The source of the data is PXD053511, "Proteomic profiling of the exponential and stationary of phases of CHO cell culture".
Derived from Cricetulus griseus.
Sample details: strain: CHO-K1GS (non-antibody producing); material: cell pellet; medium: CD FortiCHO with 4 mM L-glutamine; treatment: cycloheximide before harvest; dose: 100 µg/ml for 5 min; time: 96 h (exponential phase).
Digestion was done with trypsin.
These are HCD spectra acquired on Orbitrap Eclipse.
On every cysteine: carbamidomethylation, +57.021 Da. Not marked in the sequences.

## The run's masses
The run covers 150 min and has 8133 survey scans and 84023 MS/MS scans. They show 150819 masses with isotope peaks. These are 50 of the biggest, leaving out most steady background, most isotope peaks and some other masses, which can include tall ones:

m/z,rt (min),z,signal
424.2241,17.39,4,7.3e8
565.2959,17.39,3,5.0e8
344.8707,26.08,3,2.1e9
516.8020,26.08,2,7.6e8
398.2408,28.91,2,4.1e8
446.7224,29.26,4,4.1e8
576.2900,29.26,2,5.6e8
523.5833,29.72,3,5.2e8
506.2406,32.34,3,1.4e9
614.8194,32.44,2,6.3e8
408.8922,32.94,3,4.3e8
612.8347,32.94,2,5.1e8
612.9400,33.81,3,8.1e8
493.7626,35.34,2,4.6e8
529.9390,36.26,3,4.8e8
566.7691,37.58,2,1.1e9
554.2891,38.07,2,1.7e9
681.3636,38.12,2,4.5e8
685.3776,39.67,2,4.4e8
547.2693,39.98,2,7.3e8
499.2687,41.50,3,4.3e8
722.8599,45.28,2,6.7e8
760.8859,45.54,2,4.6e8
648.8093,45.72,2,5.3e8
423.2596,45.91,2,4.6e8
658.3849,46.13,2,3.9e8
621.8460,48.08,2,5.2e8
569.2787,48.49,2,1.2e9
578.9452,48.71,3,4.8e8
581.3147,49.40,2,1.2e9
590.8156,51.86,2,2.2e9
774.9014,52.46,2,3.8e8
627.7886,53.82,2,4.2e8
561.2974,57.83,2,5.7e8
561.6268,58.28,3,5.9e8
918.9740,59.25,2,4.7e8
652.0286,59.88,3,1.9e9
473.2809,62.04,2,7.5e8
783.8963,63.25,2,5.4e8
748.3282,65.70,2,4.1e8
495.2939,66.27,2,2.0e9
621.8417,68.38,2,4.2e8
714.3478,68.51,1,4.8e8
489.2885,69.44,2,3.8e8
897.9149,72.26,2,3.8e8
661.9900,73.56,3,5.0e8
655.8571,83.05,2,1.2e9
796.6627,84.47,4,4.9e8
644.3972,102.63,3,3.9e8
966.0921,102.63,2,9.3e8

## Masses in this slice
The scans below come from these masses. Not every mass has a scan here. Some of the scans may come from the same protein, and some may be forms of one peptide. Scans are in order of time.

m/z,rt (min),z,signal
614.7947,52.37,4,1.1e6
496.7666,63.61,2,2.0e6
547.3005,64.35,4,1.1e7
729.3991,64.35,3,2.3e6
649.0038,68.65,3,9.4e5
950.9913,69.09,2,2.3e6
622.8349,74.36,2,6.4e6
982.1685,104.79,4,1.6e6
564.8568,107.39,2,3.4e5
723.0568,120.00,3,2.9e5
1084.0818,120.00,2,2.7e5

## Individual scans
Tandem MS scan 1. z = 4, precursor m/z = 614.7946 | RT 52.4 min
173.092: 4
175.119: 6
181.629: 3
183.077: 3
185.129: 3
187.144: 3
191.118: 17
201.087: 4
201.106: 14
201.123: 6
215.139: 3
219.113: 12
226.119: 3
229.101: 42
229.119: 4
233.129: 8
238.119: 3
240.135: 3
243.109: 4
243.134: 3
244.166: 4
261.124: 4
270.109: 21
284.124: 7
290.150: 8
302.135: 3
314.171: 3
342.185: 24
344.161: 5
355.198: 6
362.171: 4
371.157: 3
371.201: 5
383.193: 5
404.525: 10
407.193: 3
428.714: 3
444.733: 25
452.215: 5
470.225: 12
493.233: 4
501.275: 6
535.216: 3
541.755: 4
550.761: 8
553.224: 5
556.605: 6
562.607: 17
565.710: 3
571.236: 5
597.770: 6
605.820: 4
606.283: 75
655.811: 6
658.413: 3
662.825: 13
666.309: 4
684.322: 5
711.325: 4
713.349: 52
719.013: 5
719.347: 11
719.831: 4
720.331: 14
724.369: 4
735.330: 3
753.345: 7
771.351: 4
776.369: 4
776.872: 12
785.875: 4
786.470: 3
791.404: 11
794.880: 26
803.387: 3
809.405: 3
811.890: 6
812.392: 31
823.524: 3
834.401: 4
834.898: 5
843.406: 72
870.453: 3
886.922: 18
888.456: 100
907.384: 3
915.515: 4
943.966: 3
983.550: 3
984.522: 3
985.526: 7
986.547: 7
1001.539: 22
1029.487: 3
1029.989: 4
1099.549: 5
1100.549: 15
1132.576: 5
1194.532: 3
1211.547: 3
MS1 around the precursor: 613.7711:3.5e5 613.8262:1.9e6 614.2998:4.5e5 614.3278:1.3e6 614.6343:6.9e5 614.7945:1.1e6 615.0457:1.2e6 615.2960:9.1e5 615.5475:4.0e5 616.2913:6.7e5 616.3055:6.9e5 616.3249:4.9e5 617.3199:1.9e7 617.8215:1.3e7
Assignments:
175.119  y(1) +R
371.201  y(5)²⁺
428.714  y(6)²⁺ +D
493.233  y(7)²⁺ +E
606.283  y(9)²⁺ +PE
404.525  y(9)³⁺
662.825  y(10)²⁺ +I
713.349  y(11)²⁺ +T
794.880  y(12)²⁺ +Y
843.406  y(13)²⁺ +P
562.607  y(13)³⁺
886.922  y(14)²⁺ +S
1029.487  y(17)²⁺ +GDI
719.013  y(18)³⁺ +P
776.369  y(20)³⁺ +AT
201.087  b(2) +EA
302.135  b(3) +T
571.236  b(6) +PGD
684.322  b(7) +I
771.351  b(8) +S
724.369  y(5)-NH3
1194.532  y(9)-NH3
597.770  y(9)-NH3²⁺
785.875  y(12)-H2O²⁺
834.401  y(13)-H2O²⁺
834.898  y(13)-NH3²⁺
183.077  b(2)-H2O
284.124  b(3)-H2O
553.224  b(6)-H2O
666.309  b(7)-H2O
753.345  b(8)-H2O
173.092  a(2)
270.109  internal PGD
344.161  internal PYT-H2O
362.171  internal PYT
371.157  internal TPGD
383.193  internal PGDI
470.225  internal PGDIS
719.347  y(18)³⁺ iso1
1029.989  y(17)²⁺ iso1
Interpretation: EATPGDISPYTIPEEDRHCIR 0.99
Source protein: Importin-7 (Ipo7, G3I7Z8)

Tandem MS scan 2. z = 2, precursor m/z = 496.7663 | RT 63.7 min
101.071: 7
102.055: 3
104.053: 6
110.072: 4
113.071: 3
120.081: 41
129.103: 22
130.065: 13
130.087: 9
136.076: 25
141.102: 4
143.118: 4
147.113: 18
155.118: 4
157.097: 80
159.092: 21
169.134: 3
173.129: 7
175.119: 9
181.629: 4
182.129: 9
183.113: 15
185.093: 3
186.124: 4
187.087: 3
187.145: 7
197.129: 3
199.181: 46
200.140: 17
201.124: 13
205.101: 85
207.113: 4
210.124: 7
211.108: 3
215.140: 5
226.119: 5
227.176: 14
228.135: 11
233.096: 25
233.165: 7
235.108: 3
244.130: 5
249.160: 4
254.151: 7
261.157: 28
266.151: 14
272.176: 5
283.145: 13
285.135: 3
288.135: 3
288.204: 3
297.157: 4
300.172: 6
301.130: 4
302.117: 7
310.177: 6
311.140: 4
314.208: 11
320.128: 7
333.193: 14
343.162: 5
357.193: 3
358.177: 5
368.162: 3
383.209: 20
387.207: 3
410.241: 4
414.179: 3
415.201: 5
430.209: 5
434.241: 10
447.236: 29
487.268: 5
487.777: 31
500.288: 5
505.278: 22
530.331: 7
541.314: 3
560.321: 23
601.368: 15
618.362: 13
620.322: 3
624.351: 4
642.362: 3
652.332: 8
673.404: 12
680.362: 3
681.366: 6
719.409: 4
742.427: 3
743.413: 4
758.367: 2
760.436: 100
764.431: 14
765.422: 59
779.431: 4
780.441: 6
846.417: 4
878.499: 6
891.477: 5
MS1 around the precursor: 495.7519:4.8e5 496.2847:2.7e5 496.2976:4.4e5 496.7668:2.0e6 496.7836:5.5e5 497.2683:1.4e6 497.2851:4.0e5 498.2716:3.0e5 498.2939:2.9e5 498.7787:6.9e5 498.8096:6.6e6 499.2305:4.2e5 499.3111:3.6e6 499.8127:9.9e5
Assignments:
147.113  y(1) +K
261.157  y(2) +N
447.236  y(3) +W
560.321  y(4) +L
673.404  y(5) +L
760.436  y(6) +S
891.477  y(7) +M
233.096  b(2) +TM
320.128  b(3) +S
846.417  b(7)
129.103  y(1)-H2O
130.087  y(1)-NH3
244.130  y(2)-NH3
430.209  y(3)-NH3
742.427  y(6)-H2O
743.413  y(6)-NH3
302.117  b(3)-H2O
415.201  b(4)-H2O
205.101  a(2)
314.208  internal SLL
500.288  internal SLLW
104.053  imm M
159.092  imm W
Interpretation: TMSLLWNK 0.99
Source protein: NADH-ubiquinone oxidoreductase chain 2 (NADH2, Q27PQ4)

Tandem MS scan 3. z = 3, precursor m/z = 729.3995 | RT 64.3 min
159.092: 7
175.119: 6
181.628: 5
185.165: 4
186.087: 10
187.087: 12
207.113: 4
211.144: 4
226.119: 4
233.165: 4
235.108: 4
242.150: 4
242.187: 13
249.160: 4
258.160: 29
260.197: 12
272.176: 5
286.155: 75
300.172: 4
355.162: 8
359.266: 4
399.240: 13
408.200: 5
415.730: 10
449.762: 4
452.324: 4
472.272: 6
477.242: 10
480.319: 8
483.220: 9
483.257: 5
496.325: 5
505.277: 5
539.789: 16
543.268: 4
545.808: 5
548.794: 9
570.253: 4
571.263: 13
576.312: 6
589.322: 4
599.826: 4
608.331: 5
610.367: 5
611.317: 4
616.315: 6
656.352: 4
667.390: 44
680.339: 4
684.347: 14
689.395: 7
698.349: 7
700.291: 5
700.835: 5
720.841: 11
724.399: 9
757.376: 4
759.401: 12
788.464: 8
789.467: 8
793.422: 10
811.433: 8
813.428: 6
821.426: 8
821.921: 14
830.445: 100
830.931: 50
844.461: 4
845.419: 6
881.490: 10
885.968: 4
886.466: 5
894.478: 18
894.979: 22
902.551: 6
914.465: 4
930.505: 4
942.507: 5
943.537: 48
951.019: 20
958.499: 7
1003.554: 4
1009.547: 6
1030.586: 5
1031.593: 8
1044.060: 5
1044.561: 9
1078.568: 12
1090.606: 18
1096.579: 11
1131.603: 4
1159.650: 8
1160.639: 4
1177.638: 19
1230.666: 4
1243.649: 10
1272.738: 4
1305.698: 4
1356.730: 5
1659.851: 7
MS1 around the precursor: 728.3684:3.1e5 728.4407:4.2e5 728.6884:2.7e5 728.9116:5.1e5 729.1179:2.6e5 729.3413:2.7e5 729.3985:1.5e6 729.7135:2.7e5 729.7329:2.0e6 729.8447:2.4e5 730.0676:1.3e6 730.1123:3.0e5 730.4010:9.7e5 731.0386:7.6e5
Assignments:
260.197  y(2) +LK
359.266  y(3) +V
496.325  y(4) +H
610.367  y(5) +N
667.390  y(6) +G
415.730  y(7)²⁺ +Y
943.537  y(8) +L
472.272  y(8)²⁺
1090.606  y(9) +F
545.808  y(9)²⁺
1177.638  y(10) +S
589.322  y(10)²⁺
1305.698  y(11) +Q
1659.851  y(15)
894.478  y(16)²⁺ +K
951.019  y(17)²⁺ +I
1044.060  y(18)²⁺ +W
286.155  b(2) +VW
399.240  b(3) +I
881.490  b(8)
1009.547  b(9) +Q
505.277  b(9)²⁺
1096.579  b(10) +S
548.794  b(10)²⁺
1243.649  b(11) +F
1356.730  b(12) +L
914.465  b(16)²⁺
242.187  y(2)-H2O
813.428  y(7)-NH3
821.426  y(15)-H2O²⁺
821.921  y(15)-NH3²⁺
885.968  y(16)-NH3²⁺
942.507  y(17)-NH3²⁺
1078.568  b(10)-H2O
539.789  b(10)-H2O²⁺
258.160  a(2)
207.113  internal SF-CO
226.119  internal PGA
235.108  internal SF
272.176  internal WI-CO
300.172  internal WI
355.162  internal PGAE
408.200  internal GNHV
483.220  internal PGAEQ
570.253  internal PGAEQS
159.092  imm W
886.466  y(16)-NH3²⁺ iso1
894.979  y(16)²⁺ iso1
1044.561  y(18)²⁺ iso1
Interpretation: VWIKPGAEQSFLYGNHVLK 0.99
Source protein: 60S ribosome subunit biogenesis protein NIP7 homolog (LOC100771208, A0A8C2LLW7)

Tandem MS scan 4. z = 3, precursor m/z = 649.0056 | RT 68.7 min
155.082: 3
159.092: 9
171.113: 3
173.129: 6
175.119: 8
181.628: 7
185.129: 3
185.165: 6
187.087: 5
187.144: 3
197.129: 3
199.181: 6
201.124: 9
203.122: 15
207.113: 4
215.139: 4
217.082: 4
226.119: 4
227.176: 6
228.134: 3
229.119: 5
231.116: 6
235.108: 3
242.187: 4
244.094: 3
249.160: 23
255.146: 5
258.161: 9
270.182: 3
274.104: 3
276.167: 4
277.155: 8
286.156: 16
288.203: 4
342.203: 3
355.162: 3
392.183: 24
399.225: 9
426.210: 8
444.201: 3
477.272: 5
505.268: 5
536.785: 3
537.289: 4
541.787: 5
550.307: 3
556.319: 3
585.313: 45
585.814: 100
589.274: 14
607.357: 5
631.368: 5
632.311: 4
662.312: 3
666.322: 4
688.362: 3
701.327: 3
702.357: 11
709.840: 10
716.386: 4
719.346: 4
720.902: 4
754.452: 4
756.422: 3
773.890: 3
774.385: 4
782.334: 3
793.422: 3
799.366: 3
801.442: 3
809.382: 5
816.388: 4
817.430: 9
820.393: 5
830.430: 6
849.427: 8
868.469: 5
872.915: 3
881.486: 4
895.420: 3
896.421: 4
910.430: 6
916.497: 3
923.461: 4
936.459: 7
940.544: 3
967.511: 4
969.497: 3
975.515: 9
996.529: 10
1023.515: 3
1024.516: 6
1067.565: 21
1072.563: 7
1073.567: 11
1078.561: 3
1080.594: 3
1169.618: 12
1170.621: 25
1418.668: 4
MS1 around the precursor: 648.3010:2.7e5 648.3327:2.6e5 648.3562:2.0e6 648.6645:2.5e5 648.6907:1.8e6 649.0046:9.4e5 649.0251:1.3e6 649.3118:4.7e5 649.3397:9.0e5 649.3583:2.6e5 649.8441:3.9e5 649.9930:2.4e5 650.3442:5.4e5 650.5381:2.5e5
Against scan 3, the neutral mass is about 241.18 Da lighter. Recurring here: scan 3's b(2) and b(8). Shifted by that mass: scan 3's y(4) to 255.146 (y(2) here), y(6) to 426.210 (y(4) here), y(8) to 702.357 (y(6) here), y(9) to 849.427 (y(7) here), y(10) to 936.459 (y(8) here).
Assignments:
255.146  y(2) +HV
426.210  y(4) +GN
589.274  y(5) +Y
702.357  y(6) +L
849.427  y(7) +F
936.459  y(8) +S
1418.668  y(13)
709.840  y(13)²⁺
773.890  y(14)²⁺ +K
830.430  y(15)²⁺ +I
923.461  y(16)²⁺ +W
286.156  b(2) +VW
881.486  b(8)
701.327  y(13)-NH3²⁺
607.357  b(5)-NH3
1078.561  b(10)-H2O
258.161  a(2)
159.092  imm W
774.385  y(14)²⁺ iso1
Interpretation: VWIKPGAEQSFLYGNHV 0.99
Source protein: 60S ribosome subunit biogenesis protein NIP7 homolog (LOC100771208, A0A8C2LLW7)

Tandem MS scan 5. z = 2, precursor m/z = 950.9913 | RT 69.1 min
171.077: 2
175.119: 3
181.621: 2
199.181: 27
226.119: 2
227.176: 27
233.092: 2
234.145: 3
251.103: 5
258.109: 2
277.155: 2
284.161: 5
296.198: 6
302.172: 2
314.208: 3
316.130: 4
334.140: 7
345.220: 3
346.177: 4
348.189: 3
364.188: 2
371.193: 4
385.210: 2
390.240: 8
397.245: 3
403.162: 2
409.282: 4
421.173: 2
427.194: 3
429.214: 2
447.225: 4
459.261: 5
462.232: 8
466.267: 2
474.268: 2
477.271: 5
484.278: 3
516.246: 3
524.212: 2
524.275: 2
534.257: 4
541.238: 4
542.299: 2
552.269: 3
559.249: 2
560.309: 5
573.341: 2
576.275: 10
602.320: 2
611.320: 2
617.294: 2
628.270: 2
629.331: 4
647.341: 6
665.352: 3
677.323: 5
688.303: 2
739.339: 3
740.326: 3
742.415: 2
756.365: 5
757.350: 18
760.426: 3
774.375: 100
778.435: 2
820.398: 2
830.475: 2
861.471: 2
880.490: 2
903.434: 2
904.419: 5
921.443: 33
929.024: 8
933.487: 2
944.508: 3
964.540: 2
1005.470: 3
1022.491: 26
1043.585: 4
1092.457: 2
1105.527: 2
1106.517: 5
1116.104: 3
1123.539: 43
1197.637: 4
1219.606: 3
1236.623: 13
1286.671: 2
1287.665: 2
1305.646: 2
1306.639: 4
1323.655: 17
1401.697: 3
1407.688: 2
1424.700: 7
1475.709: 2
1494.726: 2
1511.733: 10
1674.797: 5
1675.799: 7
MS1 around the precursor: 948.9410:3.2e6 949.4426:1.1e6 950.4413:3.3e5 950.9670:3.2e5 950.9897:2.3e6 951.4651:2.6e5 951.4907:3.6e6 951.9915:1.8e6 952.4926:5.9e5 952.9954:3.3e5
Assignments:
234.145  y(2) +SK
348.189  y(3) +N
462.232  y(4) +N
576.275  y(5) +N
677.323  y(6) +T
774.375  y(7) +P
921.443  y(8) +F
1022.491  y(9) +T
1123.539  y(10) +T
1236.623  y(11) +L
1323.655  y(12) +S
1424.700  y(13) +T
1511.733  y(14) +S
756.365  y(14)²⁺
1674.797  y(15) +Y
227.176  b(2) +LI
390.240  b(3) +Y
477.271  b(4) +S
665.352  b(6) +TS
778.435  b(7) +L
559.249  y(5)-NH3
757.350  y(7)-NH3
903.434  y(8)-H2O
904.419  y(8)-NH3
1005.470  y(9)-NH3
1105.527  y(10)-H2O
1106.517  y(10)-NH3
1219.606  y(11)-NH3
1305.646  y(12)-H2O
1306.639  y(12)-NH3
1407.688  y(13)-NH3
459.261  b(4)-H2O
560.309  b(5)-H2O
647.341  b(6)-H2O
760.426  b(7)-H2O
861.471  b(8)-H2O
199.181  a(2)
233.092  internal YS-H2O
251.103  internal YS
277.155  internal IY
284.161  internal TSL-H2O
302.172  internal TSL
346.177  internal TFP
364.188  internal IYS
427.194  internal PTNN
447.225  internal TTFP
541.238  internal PTNNN
628.270  internal PTNNNS
1675.799  y(15) iso1
Interpretation: LIYSTSLTTFPTNNNSK 0.99
Source protein: NADH-ubiquinone oxidoreductase chain 2 (NADH2, Q27PQ4)

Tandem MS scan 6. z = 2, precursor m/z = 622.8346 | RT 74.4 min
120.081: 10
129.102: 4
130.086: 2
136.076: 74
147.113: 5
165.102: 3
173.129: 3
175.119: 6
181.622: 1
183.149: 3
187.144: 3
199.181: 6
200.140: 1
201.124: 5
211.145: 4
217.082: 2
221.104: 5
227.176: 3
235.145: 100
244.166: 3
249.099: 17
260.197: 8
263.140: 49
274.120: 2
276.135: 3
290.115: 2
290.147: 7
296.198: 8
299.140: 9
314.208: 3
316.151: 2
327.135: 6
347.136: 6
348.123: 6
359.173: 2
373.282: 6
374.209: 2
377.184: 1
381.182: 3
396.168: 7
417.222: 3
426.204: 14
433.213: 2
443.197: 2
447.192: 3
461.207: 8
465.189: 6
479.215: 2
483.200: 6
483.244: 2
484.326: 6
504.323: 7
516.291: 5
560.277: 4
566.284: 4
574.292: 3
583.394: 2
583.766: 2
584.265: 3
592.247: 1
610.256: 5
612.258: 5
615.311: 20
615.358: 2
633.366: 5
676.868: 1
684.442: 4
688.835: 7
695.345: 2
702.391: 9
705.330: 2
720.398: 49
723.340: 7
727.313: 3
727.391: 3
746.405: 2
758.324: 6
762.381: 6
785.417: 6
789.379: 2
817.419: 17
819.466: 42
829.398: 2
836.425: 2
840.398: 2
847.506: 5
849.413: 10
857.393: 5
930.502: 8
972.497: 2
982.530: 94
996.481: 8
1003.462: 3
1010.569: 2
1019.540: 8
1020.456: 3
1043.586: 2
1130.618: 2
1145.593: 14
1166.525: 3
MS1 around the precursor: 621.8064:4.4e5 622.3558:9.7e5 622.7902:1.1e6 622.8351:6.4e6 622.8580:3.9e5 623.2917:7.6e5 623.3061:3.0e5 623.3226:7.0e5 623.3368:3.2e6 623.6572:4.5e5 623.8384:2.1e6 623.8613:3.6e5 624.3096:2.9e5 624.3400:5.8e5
Assignments:
147.113  y(1) +K
260.197  y(2) +L
373.282  y(3) +I
504.323  y(4) +M
633.366  y(5) +E
720.398  y(6) +S
819.466  y(7) +V
982.530  y(8) +Y
1145.593  y(9) +Y
263.140  b(2) +VY
426.204  b(3) +Y
129.102  y(1)-H2O
130.086  y(1)-NH3
615.358  y(5)-H2O
702.391  y(6)-H2O
723.340  b(6)-H2O
235.145  a(2)
199.181  internal IL-CO
217.082  internal SE
227.176  internal IL
299.140  internal YY-CO
316.151  internal VSE
327.135  internal YY
348.123  internal SEM
447.192  internal VSEM
461.207  internal SEMI
479.215  internal YVSE
136.076  imm Y
Interpretation: VYYVSEMILK 0.99
Source protein: 60S ribosome subunit biogenesis protein NIP7 homolog (LOC100771208, A0A8C2LLW7)
Further peaks fit a co-eluting peptide: FQTIPLYYIEDHNGR, 3+, precursor 622.65. Ions: y(1) 175.119, b(2) 276.135, b(3) 377.184, y(4) 483.244, y(6) 727.313, y(7) 840.398, y(8) 1003.462, y(9) 1166.525

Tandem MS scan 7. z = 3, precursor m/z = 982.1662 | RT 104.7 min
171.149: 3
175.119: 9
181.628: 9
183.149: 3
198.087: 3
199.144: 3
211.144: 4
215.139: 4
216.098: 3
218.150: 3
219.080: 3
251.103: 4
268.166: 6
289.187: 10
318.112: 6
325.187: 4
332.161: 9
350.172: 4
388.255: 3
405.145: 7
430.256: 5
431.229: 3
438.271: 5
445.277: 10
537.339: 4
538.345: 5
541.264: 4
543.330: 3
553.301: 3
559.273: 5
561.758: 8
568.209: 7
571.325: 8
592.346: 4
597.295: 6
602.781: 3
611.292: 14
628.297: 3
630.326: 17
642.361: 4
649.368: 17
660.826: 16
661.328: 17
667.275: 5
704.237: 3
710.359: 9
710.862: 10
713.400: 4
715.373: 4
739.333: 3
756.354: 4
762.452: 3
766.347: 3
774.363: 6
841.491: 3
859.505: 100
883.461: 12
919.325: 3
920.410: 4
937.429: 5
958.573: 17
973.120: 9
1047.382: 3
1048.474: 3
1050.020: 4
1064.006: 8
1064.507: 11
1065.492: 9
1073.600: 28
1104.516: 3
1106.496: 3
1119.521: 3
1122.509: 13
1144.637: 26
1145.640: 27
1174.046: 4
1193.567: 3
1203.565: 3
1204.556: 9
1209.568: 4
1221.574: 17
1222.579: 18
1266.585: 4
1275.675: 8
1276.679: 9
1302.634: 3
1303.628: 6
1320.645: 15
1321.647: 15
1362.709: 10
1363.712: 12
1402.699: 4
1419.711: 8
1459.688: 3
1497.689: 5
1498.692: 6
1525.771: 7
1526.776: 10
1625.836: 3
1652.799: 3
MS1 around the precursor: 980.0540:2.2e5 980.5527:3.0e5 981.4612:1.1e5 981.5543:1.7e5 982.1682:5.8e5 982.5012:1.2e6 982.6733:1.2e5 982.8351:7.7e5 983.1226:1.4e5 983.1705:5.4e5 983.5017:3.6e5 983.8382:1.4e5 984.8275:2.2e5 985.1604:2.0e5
Assignments:
218.150  y(2) +AK
289.187  y(3) +A
388.255  y(4) +V
445.277  y(5) +G
592.346  y(6) +F
649.368  y(7) +G
325.187  y(7)²⁺
762.452  y(8) +L
859.505  y(9) +P
430.256  y(9)²⁺
958.573  y(10) +V
1073.600  y(11) +D
1144.637  y(12) +A
1275.675  y(13) +M
1362.709  y(14) +S
1525.771  y(15) +Y
215.139  b(2) +IT
559.273  b(5) +ENT
774.363  b(7) +SQ
937.429  b(8) +Y
1065.492  b(9) +Q
1122.509  b(10) +G
1221.574  b(11) +V
1320.645  b(12) +V
1419.711  b(13) +V
541.264  b(5)-H2O
628.297  b(6)-H2O
756.354  b(7)-H2O
1203.565  b(11)-H2O
1204.556  b(11)-NH3
1302.634  b(12)-H2O
1303.628  b(12)-NH3
171.149  internal VV-CO
183.149  internal PL-CO
198.087  internal NT-H2O
199.144  internal VV
211.144  internal PL
216.098  internal NT
219.080  internal SM
251.103  internal YS
268.166  internal PLG
318.112  internal MAD
332.161  internal VYS-H2O
350.172  internal VYS
405.145  internal SMAD
571.325  internal PLGFGV
1145.640  y(12) iso1
1222.579  b(11) iso1
1276.679  y(13) iso1
1321.647  b(12) iso1
1363.712  y(14) iso1
1526.776  y(15) iso1
Interpretation: ITENTSQYQGVVVYSMADVPLGFGVAAK 0.99
Source protein: 60S ribosome subunit biogenesis protein NIP7 homolog (LOC100771208, A0A8C2LLW7)

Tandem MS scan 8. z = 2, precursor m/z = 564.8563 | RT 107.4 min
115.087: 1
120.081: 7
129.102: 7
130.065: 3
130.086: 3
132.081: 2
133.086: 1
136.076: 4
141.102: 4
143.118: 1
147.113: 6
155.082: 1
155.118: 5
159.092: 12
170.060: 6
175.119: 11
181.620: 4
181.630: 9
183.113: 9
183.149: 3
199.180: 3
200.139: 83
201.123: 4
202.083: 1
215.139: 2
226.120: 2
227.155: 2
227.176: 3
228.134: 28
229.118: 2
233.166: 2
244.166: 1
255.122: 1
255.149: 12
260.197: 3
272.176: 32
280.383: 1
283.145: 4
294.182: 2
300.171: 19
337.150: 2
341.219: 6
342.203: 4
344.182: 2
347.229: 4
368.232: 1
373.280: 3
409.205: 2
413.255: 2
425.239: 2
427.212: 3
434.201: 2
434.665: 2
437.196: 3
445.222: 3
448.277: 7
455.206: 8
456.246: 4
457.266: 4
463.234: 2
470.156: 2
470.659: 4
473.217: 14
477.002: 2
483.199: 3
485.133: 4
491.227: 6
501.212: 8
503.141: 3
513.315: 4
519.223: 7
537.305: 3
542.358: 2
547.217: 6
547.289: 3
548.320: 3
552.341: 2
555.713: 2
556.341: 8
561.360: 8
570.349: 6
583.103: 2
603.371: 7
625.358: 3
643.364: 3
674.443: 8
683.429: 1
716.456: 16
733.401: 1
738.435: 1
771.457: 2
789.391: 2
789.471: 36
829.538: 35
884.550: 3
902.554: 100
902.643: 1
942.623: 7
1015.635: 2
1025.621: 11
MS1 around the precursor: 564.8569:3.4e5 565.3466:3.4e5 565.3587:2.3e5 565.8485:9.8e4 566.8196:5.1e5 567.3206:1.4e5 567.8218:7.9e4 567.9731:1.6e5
Assignments:
147.113  y(1) +K
260.197  y(2) +L
373.280  y(3) +L
603.371  y(5) +TE
716.456  y(6) +I
829.538  y(7) +I
942.623  y(8) +L
300.171  b(2) +WL
413.255  b(3) +I
129.102  y(1)-H2O
130.086  y(1)-NH3
272.176  a(2)
556.341  prec-NH3²⁺
344.182  internal ITE
457.266  internal IITE
159.092  imm W
Interpretation: WLIITELLK 0.99
Source protein: NADH-ubiquinone oxidoreductase chain 2 (NADH2, Q27PQ4)
Further peaks fit a co-eluting peptide: NILDIITSLK, 2+, precursor 565.35. Ions: b(2) 228.134, b(3) 341.219, y(3) 347.229, y(4) 448.277, b(4) 456.246, y(5) 561.360, y(6) 674.443, y(7) 789.471, y(8) 902.554, y(9) 1015.635

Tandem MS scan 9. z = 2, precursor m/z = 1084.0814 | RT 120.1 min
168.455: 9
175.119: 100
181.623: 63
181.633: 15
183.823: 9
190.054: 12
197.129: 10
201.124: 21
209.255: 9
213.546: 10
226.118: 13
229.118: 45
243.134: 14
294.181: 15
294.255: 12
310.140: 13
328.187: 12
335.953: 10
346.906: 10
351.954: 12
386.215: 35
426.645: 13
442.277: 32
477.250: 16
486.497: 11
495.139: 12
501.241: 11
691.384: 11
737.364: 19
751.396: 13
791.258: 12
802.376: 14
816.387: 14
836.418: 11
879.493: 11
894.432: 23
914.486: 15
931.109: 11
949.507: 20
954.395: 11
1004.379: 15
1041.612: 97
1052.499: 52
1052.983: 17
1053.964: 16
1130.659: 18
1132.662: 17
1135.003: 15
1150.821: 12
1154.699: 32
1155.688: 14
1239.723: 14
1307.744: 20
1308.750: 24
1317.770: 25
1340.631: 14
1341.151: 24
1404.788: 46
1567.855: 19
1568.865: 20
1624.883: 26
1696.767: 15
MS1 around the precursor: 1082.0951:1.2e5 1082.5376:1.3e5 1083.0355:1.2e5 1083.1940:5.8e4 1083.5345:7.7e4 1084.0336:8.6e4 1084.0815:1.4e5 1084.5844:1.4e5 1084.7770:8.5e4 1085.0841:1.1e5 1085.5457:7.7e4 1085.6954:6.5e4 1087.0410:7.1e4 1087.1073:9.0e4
Assignments:
477.250  y(5)
1041.612  y(10)
1154.699  y(11) +L
1317.770  y(12) +Y
1404.788  y(13) +S
1567.855  y(14) +Y
1624.883  y(15) +G
229.118  b(2) +DL
328.187  b(3) +V
201.124  a(2)
1568.865  y(14) iso1
Interpretation: DLVSQGYSYLPIQLLAAGMK 0.90
Source protein: Transmembrane protein 38B (Tmem38b, A0A061IEP9)

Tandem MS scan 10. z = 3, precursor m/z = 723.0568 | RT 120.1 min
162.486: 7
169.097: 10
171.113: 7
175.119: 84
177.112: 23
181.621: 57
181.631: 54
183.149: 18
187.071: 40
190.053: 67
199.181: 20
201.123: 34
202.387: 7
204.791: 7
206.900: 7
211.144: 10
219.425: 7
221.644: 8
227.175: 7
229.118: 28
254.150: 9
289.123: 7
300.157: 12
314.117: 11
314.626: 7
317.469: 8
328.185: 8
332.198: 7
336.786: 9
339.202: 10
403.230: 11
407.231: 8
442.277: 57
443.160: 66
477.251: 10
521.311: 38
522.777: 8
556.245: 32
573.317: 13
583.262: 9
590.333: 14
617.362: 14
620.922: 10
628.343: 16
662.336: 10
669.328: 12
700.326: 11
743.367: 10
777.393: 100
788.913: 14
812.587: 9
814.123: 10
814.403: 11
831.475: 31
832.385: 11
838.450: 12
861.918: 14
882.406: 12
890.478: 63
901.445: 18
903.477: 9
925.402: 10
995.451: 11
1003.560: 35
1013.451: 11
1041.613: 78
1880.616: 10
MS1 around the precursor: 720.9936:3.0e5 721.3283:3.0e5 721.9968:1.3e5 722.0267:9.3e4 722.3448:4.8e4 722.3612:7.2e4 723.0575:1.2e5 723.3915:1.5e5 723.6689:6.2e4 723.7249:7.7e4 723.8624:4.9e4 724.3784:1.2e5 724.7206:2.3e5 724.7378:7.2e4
Same neutral mass as scan 9, in a different charge state and at about the same time. Recurring here: scan 9's b(2), b(3), y(5) and y(10).
Assignments:
477.251  y(5)
590.333  y(6) +L
831.475  y(8) +QL
1041.613  y(10) +PI
521.311  y(10)²⁺
229.118  b(2) +DL
328.185  b(3) +V
1013.451  b(9)
832.385  b(8)-H2O
995.451  b(9)-H2O
201.123  a(2)
339.202  internal PIQ
Interpretation: DLVSQGYSYLPIQLLAAGMK 0.90
Source protein: Transmembrane protein 38B (Tmem38b, A0A061IEP9)

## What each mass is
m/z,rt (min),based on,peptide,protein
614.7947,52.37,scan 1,EATPGDISPYTIPEEDRHCIR,Ipo7
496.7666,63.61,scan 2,TMSLLWNK,NADH2
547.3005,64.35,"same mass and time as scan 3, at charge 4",VWIKPGAEQSFLYGNHVLK,60S ribosome subunit biogenesis protein NIP7 homolog (A0A8C2LLW7)
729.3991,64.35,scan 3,VWIKPGAEQSFLYGNHVLK,60S ribosome subunit biogenesis protein NIP7 homolog (A0A8C2LLW7)
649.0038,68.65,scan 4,VWIKPGAEQSFLYGNHV,60S ribosome subunit biogenesis protein NIP7 homolog (A0A8C2LLW7)
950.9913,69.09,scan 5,LIYSTSLTTFPTNNNSK,NADH2
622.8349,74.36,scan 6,VYYVSEMILK,60S ribosome subunit biogenesis protein NIP7 homolog (A0A8C2LLW7)
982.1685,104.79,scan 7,ITENTSQYQGVVVYSMADVPLGFGVAAK,60S ribosome subunit biogenesis protein NIP7 homolog (A0A8C2LLW7)
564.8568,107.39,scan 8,WLIITELLK,NADH2
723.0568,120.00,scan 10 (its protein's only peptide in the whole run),DLVSQGYSYLPIQLLAAGMK,Tmem38b (rests on one peptide)
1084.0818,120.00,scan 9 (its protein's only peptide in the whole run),DLVSQGYSYLPIQLLAAGMK,Tmem38b (rests on one peptide)

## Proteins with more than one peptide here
- Scans 2, 5 and 8: 3 peptides of NADH-ubiquinone oxidoreductase chain 2 (NADH2, Q27PQ4). These scans cover residues 229-236, 264-272 and 296-312 of its 344 residues.
- Scans 3, 4, 6 and 7: 4 peptides of 60S ribosome subunit biogenesis protein NIP7 homolog (LOC100771208, A0A8C2LLW7). These scans cover residues 44-53, 97-115 and 121-148 of its 180 residues.